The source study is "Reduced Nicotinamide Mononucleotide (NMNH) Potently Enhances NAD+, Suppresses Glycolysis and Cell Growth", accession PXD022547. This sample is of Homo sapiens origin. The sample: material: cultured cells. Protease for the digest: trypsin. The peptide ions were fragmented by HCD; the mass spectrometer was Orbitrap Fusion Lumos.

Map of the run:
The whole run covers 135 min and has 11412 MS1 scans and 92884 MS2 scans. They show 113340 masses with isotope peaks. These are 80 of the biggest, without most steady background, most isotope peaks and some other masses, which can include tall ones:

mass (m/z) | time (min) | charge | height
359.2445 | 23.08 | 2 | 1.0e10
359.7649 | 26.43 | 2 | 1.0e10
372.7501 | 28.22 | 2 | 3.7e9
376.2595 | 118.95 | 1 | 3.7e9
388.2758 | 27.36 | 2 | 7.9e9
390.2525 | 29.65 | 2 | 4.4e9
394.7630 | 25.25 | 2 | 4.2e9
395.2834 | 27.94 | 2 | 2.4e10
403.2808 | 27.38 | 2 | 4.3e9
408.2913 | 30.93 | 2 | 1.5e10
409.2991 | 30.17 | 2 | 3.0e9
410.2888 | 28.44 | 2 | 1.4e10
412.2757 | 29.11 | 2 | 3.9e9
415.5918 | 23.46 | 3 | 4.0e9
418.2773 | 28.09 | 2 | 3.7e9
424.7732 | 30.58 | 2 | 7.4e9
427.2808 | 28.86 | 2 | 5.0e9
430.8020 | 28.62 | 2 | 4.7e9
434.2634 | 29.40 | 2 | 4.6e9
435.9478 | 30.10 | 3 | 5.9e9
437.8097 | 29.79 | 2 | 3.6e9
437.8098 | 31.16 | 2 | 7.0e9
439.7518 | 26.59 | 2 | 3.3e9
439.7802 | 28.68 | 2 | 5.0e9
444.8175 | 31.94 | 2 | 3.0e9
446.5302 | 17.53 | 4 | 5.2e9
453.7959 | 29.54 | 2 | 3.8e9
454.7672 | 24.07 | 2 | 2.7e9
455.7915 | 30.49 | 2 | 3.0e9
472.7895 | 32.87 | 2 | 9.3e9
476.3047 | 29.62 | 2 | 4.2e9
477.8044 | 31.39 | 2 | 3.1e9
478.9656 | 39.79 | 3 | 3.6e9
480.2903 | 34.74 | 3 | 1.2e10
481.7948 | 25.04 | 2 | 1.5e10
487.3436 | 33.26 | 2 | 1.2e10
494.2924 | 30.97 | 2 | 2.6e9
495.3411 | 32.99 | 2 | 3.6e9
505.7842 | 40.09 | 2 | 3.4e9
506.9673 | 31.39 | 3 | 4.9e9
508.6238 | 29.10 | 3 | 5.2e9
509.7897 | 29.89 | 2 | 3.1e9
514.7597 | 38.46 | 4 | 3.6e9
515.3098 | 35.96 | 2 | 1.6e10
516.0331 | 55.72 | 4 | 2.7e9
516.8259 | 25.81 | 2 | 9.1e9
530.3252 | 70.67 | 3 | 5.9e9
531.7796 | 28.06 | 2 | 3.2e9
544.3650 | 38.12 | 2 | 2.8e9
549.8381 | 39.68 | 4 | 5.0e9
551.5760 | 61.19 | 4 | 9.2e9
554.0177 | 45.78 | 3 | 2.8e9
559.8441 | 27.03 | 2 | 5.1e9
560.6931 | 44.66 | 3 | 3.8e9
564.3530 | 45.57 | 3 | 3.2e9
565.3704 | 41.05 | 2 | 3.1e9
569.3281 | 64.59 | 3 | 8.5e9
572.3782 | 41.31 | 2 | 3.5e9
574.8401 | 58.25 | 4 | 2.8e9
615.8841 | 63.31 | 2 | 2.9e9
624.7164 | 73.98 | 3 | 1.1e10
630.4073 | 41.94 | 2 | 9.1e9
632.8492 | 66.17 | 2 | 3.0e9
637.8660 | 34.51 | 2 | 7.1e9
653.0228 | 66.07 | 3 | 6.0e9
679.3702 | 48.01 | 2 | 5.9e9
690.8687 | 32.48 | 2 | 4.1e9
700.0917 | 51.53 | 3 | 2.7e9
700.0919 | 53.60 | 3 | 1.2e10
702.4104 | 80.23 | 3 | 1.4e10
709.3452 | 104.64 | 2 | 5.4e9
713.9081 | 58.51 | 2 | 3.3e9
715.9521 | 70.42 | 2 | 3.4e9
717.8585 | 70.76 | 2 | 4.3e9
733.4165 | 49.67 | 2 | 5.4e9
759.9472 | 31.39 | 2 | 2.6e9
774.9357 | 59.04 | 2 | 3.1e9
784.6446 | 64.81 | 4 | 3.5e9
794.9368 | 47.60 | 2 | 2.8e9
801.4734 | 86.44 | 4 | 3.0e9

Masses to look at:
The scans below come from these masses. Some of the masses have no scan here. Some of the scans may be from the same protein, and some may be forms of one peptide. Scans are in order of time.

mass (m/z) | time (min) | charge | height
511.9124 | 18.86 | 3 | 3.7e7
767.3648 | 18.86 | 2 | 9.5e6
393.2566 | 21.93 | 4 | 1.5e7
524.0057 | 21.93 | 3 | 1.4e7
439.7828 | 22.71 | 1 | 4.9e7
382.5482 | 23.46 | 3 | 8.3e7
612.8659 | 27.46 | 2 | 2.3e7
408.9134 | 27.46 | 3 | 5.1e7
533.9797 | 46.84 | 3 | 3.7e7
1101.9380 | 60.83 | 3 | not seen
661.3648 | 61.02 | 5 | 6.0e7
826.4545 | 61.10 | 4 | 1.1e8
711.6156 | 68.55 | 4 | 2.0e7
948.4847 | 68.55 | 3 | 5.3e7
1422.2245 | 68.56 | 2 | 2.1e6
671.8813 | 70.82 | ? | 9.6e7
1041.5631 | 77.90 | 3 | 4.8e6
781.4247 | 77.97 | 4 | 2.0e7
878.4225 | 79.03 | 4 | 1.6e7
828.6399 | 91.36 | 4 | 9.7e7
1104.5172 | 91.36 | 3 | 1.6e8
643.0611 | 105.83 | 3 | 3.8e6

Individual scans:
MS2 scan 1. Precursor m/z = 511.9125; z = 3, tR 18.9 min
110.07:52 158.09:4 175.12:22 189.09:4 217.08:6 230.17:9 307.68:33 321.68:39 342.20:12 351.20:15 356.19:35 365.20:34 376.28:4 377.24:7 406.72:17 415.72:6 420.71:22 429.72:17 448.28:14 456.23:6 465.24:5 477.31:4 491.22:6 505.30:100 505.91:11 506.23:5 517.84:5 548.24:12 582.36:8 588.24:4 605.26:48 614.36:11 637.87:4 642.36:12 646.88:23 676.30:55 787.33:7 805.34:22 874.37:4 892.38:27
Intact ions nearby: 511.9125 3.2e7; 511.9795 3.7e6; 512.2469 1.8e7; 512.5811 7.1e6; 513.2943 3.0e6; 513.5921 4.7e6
Marked peaks:
175.12  y1+ +R
491.22  y5+
548.24  y6+ +G
605.26  y7+ +G
676.30  y8+ +A
805.34  y9+ +E
892.38  y10+ +S
377.24  b1+ +[TMT6plex]-F
448.28  b2+ +A
505.30  b3+ +G
642.36  b4+ +H
321.68  b4++
365.20  b5++ +S
429.72  b6++ +E
465.24  b7++ +A
158.09  y1-NH3+
588.24  y7-NH3+
787.33  y9-H2O+
874.37  y10-H2O+
356.19  b5-H2O++
420.71  b6-H2O++
456.23  b7-H2O++
614.36  a4+
505.91  parent-H2O+++
506.23  parent-NH3+++
189.09  int SE-CO
217.08  int SE
110.07  imm(H)
230.17  whole tag
Candidate: [TMT6plex]-FAGHSEAGGGSGDR
P(correct): 0.99
From: Serine/threonine-protein kinase PAK 4 (PAK4, O96013)

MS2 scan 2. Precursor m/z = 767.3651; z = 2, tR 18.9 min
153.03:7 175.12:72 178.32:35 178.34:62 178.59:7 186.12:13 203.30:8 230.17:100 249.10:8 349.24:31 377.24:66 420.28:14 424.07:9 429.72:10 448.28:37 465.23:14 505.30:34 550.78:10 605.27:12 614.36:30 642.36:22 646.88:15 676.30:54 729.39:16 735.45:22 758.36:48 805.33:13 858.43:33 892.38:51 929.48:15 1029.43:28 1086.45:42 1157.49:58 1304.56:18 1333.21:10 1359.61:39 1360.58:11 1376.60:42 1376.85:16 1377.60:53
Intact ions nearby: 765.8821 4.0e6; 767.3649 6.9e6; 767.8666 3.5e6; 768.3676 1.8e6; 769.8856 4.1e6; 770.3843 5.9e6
Same neutral mass as scan 1, in a different charge state and at about the same time. Shared peaks include that scan's b3+, b4+, b7++, y1+, y7+, y8+, y9+ and y10+.
Marked peaks:
175.12  y1+ +R
605.27  y7+
676.30  y8+ +A
805.33  y9+ +E
892.38  y10+ +S
1029.43  y11+ +H
1086.45  y12+ +G
1157.49  y13+ +A
377.24  b1+ +[TMT6plex]-F
448.28  b2+ +A
505.30  b3+ +G
642.36  b4+ +H
729.39  b5+ +S
858.43  b6+ +E
929.48  b7+ +A
465.23  b7++
550.78  b10++ +GGG
1359.61  b13+ +SGD
349.24  a1+
420.28  a2+
614.36  a4+
758.36  parent-H2O++
230.17  whole tag
Candidate: [TMT6plex]-FAGHSEAGGGSGDR
P(correct): 0.99
From: Serine/threonine-protein kinase PAK 4 (PAK4, O96013)

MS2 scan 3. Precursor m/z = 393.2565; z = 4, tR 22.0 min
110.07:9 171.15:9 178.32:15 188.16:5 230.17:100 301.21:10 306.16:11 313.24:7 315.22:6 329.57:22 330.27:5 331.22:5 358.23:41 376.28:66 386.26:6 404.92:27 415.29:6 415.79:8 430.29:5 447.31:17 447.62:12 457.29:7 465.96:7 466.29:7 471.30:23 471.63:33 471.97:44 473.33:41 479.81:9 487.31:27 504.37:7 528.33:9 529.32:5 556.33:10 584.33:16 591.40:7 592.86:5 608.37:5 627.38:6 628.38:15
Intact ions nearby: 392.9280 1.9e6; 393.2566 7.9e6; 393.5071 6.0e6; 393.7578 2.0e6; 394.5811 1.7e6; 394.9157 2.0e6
Marked peaks:
376.28  y1+ +K[TMT6plex]
473.33  y2+ +P
315.22  y3++ +R
329.57  y4+++ +K[TMT6plex]
301.21  b1+ +[TMT6plex]-A
358.23  b2+ +G
584.33  b4+ +PE
471.30  b5++ +K[TMT6plex]
556.33  a4+
230.17  whole tag
Candidate: [TMT6plex]-AGPEK[TMT6plex]RPK[TMT6plex]
P(correct): 0.99
From: Serine/threonine-protein kinase PAK 4 (PAK4, O96013)

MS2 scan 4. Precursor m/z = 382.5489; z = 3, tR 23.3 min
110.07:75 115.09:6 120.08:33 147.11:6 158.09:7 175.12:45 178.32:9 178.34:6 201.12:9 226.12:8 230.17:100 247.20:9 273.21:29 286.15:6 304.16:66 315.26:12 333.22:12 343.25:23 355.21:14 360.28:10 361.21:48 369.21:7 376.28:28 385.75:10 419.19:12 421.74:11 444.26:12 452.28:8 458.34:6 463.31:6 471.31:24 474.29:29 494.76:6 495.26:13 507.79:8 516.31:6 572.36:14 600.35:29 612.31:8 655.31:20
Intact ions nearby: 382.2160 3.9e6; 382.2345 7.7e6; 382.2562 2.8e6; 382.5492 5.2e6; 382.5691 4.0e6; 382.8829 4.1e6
Marked peaks:
175.12  y1+ +R
304.16  y2+ +E
419.19  y3+ +D
361.21  b1+ +[TMT6plex]-M
474.29  b2+ +L
421.74  b5++ +PRD
158.09  y1-NH3+
286.15  y2-H2O+
655.31  y5-NH3+
333.22  a1+
230.17  whole tag
Candidate: [TMT6plex]-MLPRDER
P(correct): 0.98
From: Reticulocalbin-1 (RCN1, Q15293)

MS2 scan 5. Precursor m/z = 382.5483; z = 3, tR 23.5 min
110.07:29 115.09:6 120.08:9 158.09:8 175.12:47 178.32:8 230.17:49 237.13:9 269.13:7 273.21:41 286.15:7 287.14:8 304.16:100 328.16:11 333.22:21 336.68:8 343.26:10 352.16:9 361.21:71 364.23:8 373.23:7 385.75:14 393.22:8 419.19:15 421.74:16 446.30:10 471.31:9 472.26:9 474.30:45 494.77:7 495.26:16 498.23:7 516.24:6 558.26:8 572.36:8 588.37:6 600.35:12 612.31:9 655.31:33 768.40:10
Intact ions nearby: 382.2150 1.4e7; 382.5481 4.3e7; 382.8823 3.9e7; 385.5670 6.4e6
The same precursor as scan 4 and at about the same time. The peaks in common include that scan's b1+, b2+, b5++, y1+, y2+ and y3+.
Marked peaks:
175.12  y1+ +R
304.16  y2+ +E
419.19  y3+ +D
336.68  y5++ +PR
393.22  y6++ +L
361.21  b1+ +[TMT6plex]-M
474.30  b2+ +L
364.23  b4++ +PR
421.74  b5++ +D
158.09  y1-NH3+
286.15  y2-H2O+
287.14  y2-NH3+
558.26  y4-NH3+
655.31  y5-NH3+
328.16  y5-NH3++
768.40  y6-NH3+
333.22  a1+
446.30  a2+
498.23  int PRDE
230.17  whole tag
Candidate: [TMT6plex]-MLPRDER
P(correct): 0.99
From: Reticulocalbin-1 (RCN1, Q15293)

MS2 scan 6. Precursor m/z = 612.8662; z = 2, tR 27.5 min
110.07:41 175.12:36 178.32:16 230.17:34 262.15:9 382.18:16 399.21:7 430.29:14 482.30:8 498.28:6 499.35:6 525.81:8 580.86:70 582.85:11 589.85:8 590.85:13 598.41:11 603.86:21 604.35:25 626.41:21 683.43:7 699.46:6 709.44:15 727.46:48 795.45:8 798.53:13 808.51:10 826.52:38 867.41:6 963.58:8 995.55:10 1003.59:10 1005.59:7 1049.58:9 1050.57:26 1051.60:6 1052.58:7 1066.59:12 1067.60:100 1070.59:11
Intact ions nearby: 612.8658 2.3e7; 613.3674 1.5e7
Marked peaks:
175.12  y1+ +R
262.15  y2+ +S
399.21  y3+ +H
626.41  b4+
826.52  b6+ +IS
963.58  b7+ +H
482.30  b7++
525.81  b8++ +S
382.18  y3-NH3+
808.51  b6-H2O+
598.41  a4+
798.53  a6+
603.86  parent-H2O++
110.07  imm(H)
230.17  whole tag
Candidate: [TMT6plex]-SVPIISHSR
P(correct): 0.95
From: Ephexin-1 (NGEF, Q8N5V2)

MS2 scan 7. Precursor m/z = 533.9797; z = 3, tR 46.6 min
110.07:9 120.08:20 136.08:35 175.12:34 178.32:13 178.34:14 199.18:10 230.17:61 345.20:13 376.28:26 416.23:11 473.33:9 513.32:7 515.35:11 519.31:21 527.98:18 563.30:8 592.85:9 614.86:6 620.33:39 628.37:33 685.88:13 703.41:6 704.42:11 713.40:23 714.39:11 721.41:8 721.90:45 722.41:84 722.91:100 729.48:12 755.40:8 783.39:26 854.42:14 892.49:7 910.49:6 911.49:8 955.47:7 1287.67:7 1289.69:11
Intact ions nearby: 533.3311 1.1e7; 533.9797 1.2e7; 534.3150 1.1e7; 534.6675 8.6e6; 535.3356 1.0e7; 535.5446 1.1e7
Marked peaks:
175.12  y1+ +R
592.85  y8++
628.37  y9++ +A
345.20  b1+ +[TMT6plex]-D
416.23  b2+ +A
563.30  b3+ +F
620.33  b4+ +G
783.39  b5+ +Y
854.42  b6+ +A
955.47  b7+ +T
713.40  b9++ +LK[TMT6plex]
515.35  y2-NH3+
729.48  y4-NH3+
755.40  a5+
527.98  parent-H2O+++
120.08  imm(F)
136.08  imm(Y)
230.17  whole tag
Candidate: [TMT6plex]-DAFGYATLK[TMT6plex]R
P(correct): 0.99
From: Rapamycin-insensitive companion of mTOR (RICTOR, Q6R327)

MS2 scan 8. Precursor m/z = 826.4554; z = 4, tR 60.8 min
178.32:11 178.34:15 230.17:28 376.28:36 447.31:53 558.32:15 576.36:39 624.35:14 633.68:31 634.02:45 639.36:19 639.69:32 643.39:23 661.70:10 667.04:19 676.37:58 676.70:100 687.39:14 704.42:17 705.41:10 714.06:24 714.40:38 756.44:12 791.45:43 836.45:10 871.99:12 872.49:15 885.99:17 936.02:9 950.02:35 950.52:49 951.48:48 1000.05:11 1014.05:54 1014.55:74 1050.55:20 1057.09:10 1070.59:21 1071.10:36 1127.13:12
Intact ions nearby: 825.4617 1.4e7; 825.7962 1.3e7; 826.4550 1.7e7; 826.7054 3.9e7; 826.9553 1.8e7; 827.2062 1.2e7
Marked peaks:
376.28  y1+ +K[TMT6plex]
447.31  y2+ +A
576.36  y3+ +E
704.42  y4+ +Q
791.45  y5+ +S
951.48  y6+ +C[Carbamidomethyl]
1050.55  y7+ +V
714.40  b4+
643.39  b7++ +TLK[TMT6plex]
756.44  b9++ +PE
836.45  b10++ +C[Carbamidomethyl]
885.99  b11++ +V
950.02  b12++ +Q
633.68  b12+++
1014.05  b13++ +Q
676.37  b13+++
1070.59  b14++ +L
714.06  b14+++
1127.13  b15++ +L
687.39  y4-NH3+
230.17  whole tag
634.02  b12+++ M+1
676.70  b13+++ M+1
950.52  b12++ M+1
1014.55  b13++ M+1
1071.10  b14++ M+1
Candidate: [TMT6plex]-RPAC[Carbamidomethyl]TLK[TMT6plex]PEC[Carbamidomethyl]VQQLLVC[Carbamidomethyl]SQEAK[TMT6plex]
P(correct): 0.99
From: Cytidine deaminase (CDA, P32320)

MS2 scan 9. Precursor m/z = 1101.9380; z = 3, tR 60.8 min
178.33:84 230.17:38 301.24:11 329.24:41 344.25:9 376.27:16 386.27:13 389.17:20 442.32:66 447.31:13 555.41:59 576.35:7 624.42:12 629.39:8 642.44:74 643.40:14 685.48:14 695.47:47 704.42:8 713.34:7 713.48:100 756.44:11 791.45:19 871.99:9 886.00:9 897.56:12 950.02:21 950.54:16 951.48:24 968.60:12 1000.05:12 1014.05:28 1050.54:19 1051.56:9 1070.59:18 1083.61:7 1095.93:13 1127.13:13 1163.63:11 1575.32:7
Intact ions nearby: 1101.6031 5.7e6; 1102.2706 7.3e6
Marked peaks:
376.27  y1+ +K[TMT6plex]
447.31  y2+ +A
576.35  y3+ +E
704.42  y4+ +Q
791.45  y5+ +S
951.48  y6+ +C[Carbamidomethyl]
1050.54  y7+ +V
1163.63  y8+ +L
386.27  b1+ +[TMT6plex]-R
643.40  b7++
756.44  b9++ +PE
886.00  b11++ +C[Carbamidomethyl]V
950.02  b12++ +Q
1014.05  b13++ +Q
1070.59  b14++ +L
1127.13  b15++ +L
1095.93  parent-NH3+++
230.17  whole tag
Candidate: [TMT6plex]-RPAC[Carbamidomethyl]TLK[TMT6plex]PEC[Carbamidomethyl]VQQLLVC[Carbamidomethyl]SQEAK[TMT6plex] as its M+1 isotope
P(correct): 0.99
From: Cytidine deaminase (CDA, P32320)

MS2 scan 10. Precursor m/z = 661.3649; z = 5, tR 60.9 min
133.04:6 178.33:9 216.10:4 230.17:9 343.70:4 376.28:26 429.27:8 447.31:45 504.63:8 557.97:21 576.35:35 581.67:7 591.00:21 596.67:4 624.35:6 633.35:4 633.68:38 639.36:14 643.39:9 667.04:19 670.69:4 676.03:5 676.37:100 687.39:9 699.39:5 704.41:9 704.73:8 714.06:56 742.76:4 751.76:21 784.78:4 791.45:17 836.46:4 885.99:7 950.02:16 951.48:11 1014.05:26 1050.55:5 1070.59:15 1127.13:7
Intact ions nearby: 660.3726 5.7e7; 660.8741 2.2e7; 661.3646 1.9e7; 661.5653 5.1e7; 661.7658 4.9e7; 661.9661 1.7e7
The same neutral mass as scan 8, at another charge and at about the same time. The peaks in common include that scan's b15++, y1+, y2+, y3+, y4+, y5+, y6+ and y7+.
Marked peaks:
376.28  y1+ +K[TMT6plex]
447.31  y2+ +A
576.35  y3+ +E
704.41  y4+ +Q
791.45  y5+ +S
951.48  y6+ +C[Carbamidomethyl]
1050.55  y7+ +V
643.39  b7++
429.27  b7+++
504.63  b9+++ +PE
836.46  b10++ +C[Carbamidomethyl]
557.97  b10+++
885.99  b11++ +V
591.00  b11+++
950.02  b12++ +Q
633.68  b12+++
1014.05  b13++ +Q
676.37  b13+++
1070.59  b14++ +L
714.06  b14+++
1127.13  b15++ +L
751.76  b15+++
784.78  b16+++ +V
687.39  y4-NH3+
343.70  y4-H2O++
216.10  int SQ
133.04  imm(C(cam))
230.17  whole tag
Candidate: [TMT6plex]-RPAC[Carbamidomethyl]TLK[TMT6plex]PEC[Carbamidomethyl]VQQLLVC[Carbamidomethyl]SQEAK[TMT6plex]
P(correct): 0.99
From: Cytidine deaminase (CDA, P32320)

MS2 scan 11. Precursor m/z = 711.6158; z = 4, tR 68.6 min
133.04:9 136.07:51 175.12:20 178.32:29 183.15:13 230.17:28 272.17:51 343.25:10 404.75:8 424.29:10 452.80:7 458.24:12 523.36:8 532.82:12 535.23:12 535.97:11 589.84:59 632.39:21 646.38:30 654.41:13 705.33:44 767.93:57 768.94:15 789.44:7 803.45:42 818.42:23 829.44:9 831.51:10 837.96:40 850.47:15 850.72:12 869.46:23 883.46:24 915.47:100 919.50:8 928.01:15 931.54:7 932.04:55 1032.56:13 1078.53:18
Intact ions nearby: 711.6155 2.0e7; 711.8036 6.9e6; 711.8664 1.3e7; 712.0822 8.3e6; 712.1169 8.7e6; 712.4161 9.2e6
Marked peaks:
175.12  y1+ +R
535.23  y4+ +C[Carbamidomethyl]AE
705.33  y6+ +GI
818.42  y7+ +L
915.47  y8+ +P
458.24  y8++
1078.53  y9+ +Y
343.25  b1+ +[TMT6plex]-I
424.29  b3++ +FK[TMT6plex]
452.80  b4++ +G
532.82  b5++ +C[Carbamidomethyl]
589.84  b6++ +N
646.38  b7++ +I
767.93  b9++ +EN
803.45  b10++ +A
883.46  b11++ +C[Carbamidomethyl]
133.04  imm(C(cam))
136.07  imm(Y)
230.17  whole tag
Candidate: [TMT6plex]-IFK[TMT6plex]GC[Carbamidomethyl]NIENAC[Carbamidomethyl]YPLGIC[Carbamidomethyl]AER
P(correct): 0.99
From: Cytidine deaminase (CDA, P32320)

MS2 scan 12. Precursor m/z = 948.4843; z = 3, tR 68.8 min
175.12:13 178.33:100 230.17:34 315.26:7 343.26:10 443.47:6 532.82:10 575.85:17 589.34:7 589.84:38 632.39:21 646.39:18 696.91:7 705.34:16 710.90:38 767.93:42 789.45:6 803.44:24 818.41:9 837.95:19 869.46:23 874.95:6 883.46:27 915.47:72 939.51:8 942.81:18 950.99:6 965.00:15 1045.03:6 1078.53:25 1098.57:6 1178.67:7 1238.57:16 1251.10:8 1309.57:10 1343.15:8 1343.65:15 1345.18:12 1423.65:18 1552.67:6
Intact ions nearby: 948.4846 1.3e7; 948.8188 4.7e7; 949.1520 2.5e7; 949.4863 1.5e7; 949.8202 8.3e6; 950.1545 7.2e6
Same neutral mass as scan 11, at another charge and at about the same time. Shared peaks include that scan's b9++, b10++, b11++, y1+, y6+, y7+, y8+ and y9+.
Marked peaks:
175.12  y1+ +R
705.34  y6+
818.41  y7+ +L
915.47  y8+ +P
1078.53  y9+ +Y
1238.57  y10+ +C[Carbamidomethyl]
1423.65  y12+ +NA
1552.67  y13+ +E
1251.10  y19++
343.26  b1+ +[TMT6plex]-I
532.82  b5++
1178.67  b6+ +N
589.84  b6++
646.39  b7++ +I
710.90  b8++ +E
767.93  b9++ +N
803.44  b10++ +A
883.46  b11++ +C[Carbamidomethyl]
965.00  b12++ +Y
1098.57  b15++ +PLG
874.95  b11-NH3++
315.26  a1+
942.81  parent-NH3+++
230.17  whole tag
Candidate: [TMT6plex]-IFK[TMT6plex]GC[Carbamidomethyl]NIENAC[Carbamidomethyl]YPLGIC[Carbamidomethyl]AER
P(correct): 0.99
From: Cytidine deaminase (CDA, P32320)

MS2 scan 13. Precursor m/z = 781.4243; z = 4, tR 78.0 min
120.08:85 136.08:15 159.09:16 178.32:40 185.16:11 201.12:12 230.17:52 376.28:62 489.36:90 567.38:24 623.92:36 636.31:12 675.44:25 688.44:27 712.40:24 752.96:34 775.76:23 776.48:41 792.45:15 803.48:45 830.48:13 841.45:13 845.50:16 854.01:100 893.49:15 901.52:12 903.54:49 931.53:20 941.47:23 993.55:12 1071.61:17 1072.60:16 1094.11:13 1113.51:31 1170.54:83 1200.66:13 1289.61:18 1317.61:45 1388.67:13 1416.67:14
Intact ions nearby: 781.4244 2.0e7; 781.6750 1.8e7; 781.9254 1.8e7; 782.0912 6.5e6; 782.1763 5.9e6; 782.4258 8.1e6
Marked peaks:
376.28  y1+ +K[TMT6plex]
489.36  y2+ +I
675.44  y3+ +W
776.48  y4+ +T
567.38  y5++ +K[TMT6plex]
623.92  y6++ +L
688.44  y7++ +E
752.96  y8++ +E
803.48  y9++ +T
854.01  y10++ +T
903.54  y11++ +V
712.40  b6+
941.47  b8+ +ND
1113.51  b10+ +GD
1170.54  b11+ +G
1317.61  b12+ +F
1416.67  b13+ +V
845.50  y10-NH3++
185.16  a2+
1289.61  a12+
201.12  int VT
120.08  imm(F)
159.09  imm(W)
230.17  whole tag
Candidate: IVDRIDNDGDGFVTTEELK[TMT6plex]TWIK[TMT6plex]
P(correct): 0.99
From: Reticulocalbin-1 (RCN1, Q15293)

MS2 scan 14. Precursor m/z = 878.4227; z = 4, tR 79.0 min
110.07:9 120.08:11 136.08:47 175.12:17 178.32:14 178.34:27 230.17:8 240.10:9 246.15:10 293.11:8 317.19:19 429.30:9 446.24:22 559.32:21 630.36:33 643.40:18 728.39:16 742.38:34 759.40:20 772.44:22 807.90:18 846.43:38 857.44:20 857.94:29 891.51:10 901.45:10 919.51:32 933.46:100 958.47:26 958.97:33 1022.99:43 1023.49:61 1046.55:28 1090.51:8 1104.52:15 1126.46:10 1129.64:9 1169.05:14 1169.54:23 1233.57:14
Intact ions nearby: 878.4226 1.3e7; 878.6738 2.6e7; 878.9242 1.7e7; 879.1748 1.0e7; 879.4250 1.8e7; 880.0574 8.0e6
Marked peaks:
175.12  y1+ +R
246.15  y2+ +A
317.19  y3+ +A
446.24  y4+ +E
559.32  y5+ +L
630.36  y6+ +A
759.40  y7+ +E
846.43  y8+ +S
933.46  y9+ +S
1046.55  y10+ +L
429.30  b2+ +AK[TMT6plex]
643.40  b4+ +VD
772.44  b5+ +E
919.51  b6+ +F
1129.64  b8+ +PL
742.38  b11++ +C[Carbamidomethyl]GH
807.90  b12++ +M
857.44  b13++ +V
958.47  b15++ +SD
1022.99  b16++ +E
1104.52  b17++ +Y
1169.05  b18++ +E
891.51  a6+
293.11  int EY
110.07  imm(H)
120.08  imm(F)
136.08  imm(Y)
230.17  whole tag
857.94  b13++ M+1
958.97  b15++ M+1
1023.49  b16++ M+1
Candidate: AK[TMT6plex]VDEFPLC[Carbamidomethyl]GHMVSDEYEQLSSEALEAAR
P(correct): 0.99
From: Large ribosomal subunit protein uL16 (RPL10, P27635)

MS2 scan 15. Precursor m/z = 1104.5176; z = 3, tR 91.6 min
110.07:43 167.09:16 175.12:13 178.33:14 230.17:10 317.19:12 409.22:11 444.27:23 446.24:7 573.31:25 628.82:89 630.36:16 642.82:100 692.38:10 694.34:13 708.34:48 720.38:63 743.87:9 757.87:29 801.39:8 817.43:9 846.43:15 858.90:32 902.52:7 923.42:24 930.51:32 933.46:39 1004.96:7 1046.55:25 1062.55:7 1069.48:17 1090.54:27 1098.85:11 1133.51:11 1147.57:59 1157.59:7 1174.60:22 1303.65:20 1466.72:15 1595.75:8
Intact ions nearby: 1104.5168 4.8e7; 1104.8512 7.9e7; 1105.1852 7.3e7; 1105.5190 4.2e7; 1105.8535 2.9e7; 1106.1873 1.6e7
Relative to scan 14, the neutral mass is about 199.13 Da lighter. Recurring here: that scan's y1+, y3+, y4+, y6+, y8+, y9+ and y10+. Shifted by that mass, divided by the ion's charge: scan 14's b4+ to 444.27 (b2+ here), b5+ to 573.31 (b3+ here), b6+ to 720.38 (b4+ here), b8+ to 930.51 (b6+ here), b11++ to 642.82 (b9++ here).
Marked peaks:
175.12  y1+ +R
317.19  y3+ +AA
446.24  y4+ +E
630.36  y6+ +AL
846.43  y8+ +SE
933.46  y9+ +S
1046.55  y10+ +L
1174.60  y11+ +Q
1303.65  y12+ +E
1466.72  y13+ +Y
1595.75  y14+ +E
444.27  b2+ +[TMT6plex]-VD
573.31  b3+ +E
720.38  b4+ +F
817.43  b5+ +P
930.51  b6+ +L
1090.54  b7+ +C[Carbamidomethyl]
1147.57  b8+ +G
642.82  b9++ +H
708.34  b10++ +M
757.87  b11++ +V
801.39  b12++ +S
858.90  b13++ +D
923.42  b14++ +E
1004.96  b15++ +Y
1069.48  b16++ +E
1133.51  b17++ +Q
1157.59  y11-NH3+
692.38  a4+
902.52  a6+
1062.55  a7+
1098.85  parent-NH3+++
110.07  imm(H)
230.17  whole tag
Candidate: [TMT6plex]-VDEFPLC[Carbamidomethyl]GHMVSDEYEQLSSEALEAAR
P(correct): 0.99
From: Large ribosomal subunit protein uL16 (RPL10, P27635)

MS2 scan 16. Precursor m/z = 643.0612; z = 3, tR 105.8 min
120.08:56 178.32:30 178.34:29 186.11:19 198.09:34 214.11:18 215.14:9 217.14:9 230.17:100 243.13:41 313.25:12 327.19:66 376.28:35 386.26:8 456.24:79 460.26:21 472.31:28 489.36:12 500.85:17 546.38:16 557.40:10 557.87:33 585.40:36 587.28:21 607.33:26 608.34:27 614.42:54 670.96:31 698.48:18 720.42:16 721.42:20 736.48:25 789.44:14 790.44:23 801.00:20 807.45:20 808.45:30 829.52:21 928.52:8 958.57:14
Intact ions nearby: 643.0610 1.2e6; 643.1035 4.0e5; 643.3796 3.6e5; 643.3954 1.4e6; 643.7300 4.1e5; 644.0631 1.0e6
Marked peaks: no ion series assigned
Candidate: not identified

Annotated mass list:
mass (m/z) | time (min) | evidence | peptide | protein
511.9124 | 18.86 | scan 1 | [TMT6plex]-FAGHSEAGGGSGDR | PAK4
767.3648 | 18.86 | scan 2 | [TMT6plex]-FAGHSEAGGGSGDR | PAK4
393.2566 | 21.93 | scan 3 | [TMT6plex]-AGPEK[TMT6plex]RPK[TMT6plex] | PAK4
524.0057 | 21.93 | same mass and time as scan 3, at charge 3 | [TMT6plex]-AGPEK[TMT6plex]RPK[TMT6plex] | PAK4
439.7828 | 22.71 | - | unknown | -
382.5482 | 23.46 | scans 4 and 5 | [TMT6plex]-MLPRDER | RCN1
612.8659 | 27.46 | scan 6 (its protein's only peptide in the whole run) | [TMT6plex]-SVPIISHSR | NGEF (rests on one peptide)
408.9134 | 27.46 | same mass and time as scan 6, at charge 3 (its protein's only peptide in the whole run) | [TMT6plex]-SVPIISHSR | NGEF (rests on one peptide)
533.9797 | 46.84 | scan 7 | [TMT6plex]-DAFGYATLK[TMT6plex]R | RICTOR
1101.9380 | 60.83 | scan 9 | [TMT6plex]-RPAC[Carbamidomethyl]TLK[TMT6plex]PEC[Carbamidomethyl]VQQLLVC[Carbamidomethyl]SQEAK[TMT6plex] as its M+1 isotope | CDA
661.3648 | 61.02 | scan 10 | [TMT6plex]-RPAC[Carbamidomethyl]TLK[TMT6plex]PEC[Carbamidomethyl]VQQLLVC[Carbamidomethyl]SQEAK[TMT6plex] | CDA
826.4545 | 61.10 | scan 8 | [TMT6plex]-RPAC[Carbamidomethyl]TLK[TMT6plex]PEC[Carbamidomethyl]VQQLLVC[Carbamidomethyl]SQEAK[TMT6plex] | CDA
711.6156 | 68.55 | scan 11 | [TMT6plex]-IFK[TMT6plex]GC[Carbamidomethyl]NIENAC[Carbamidomethyl]YPLGIC[Carbamidomethyl]AER | CDA
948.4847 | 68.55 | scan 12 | [TMT6plex]-IFK[TMT6plex]GC[Carbamidomethyl]NIENAC[Carbamidomethyl]YPLGIC[Carbamidomethyl]AER | CDA
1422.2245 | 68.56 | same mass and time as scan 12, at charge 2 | [TMT6plex]-IFK[TMT6plex]GC[Carbamidomethyl]NIENAC[Carbamidomethyl]YPLGIC[Carbamidomethyl]AER | CDA
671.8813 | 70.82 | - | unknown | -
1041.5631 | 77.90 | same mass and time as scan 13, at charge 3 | IVDRIDNDGDGFVTTEELK[TMT6plex]TWIK[TMT6plex] | RCN1
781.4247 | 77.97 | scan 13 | IVDRIDNDGDGFVTTEELK[TMT6plex]TWIK[TMT6plex] | RCN1
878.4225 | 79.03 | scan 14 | AK[TMT6plex]VDEFPLC[Carbamidomethyl]GHMVSDEYEQLSSEALEAAR | RPL10
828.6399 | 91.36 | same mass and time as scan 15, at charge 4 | [TMT6plex]-VDEFPLC[Carbamidomethyl]GHMVSDEYEQLSSEALEAAR | RPL10
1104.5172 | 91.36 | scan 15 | [TMT6plex]-VDEFPLC[Carbamidomethyl]GHMVSDEYEQLSSEALEAAR | RPL10
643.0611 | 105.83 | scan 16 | unknown | -

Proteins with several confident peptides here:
- Scans 1, 2 and 3: 2 peptides of Serine/threonine-protein kinase PAK 4 (PAK4, O96013). These scans cover residues 138-151 and 154-161 of its 591 residues.
- Scans 4, 5 and 13: 2 peptides of Reticulocalbin-1 (RCN1, Q15293). These scans cover residues 87-109 and 167-173 of its 331 residues.
- Scans 8, 9, 10, 11 and 12: 2 peptides of Cytidine deaminase (CDA, P32320). These scans cover residues 5-26 and 49-68 of its 146 residues.
- Scans 14 and 15: 2 peptides of Large ribosomal subunit protein uL16 (RPL10, P27635). These scans cover residues 41-69 of its 214 residues.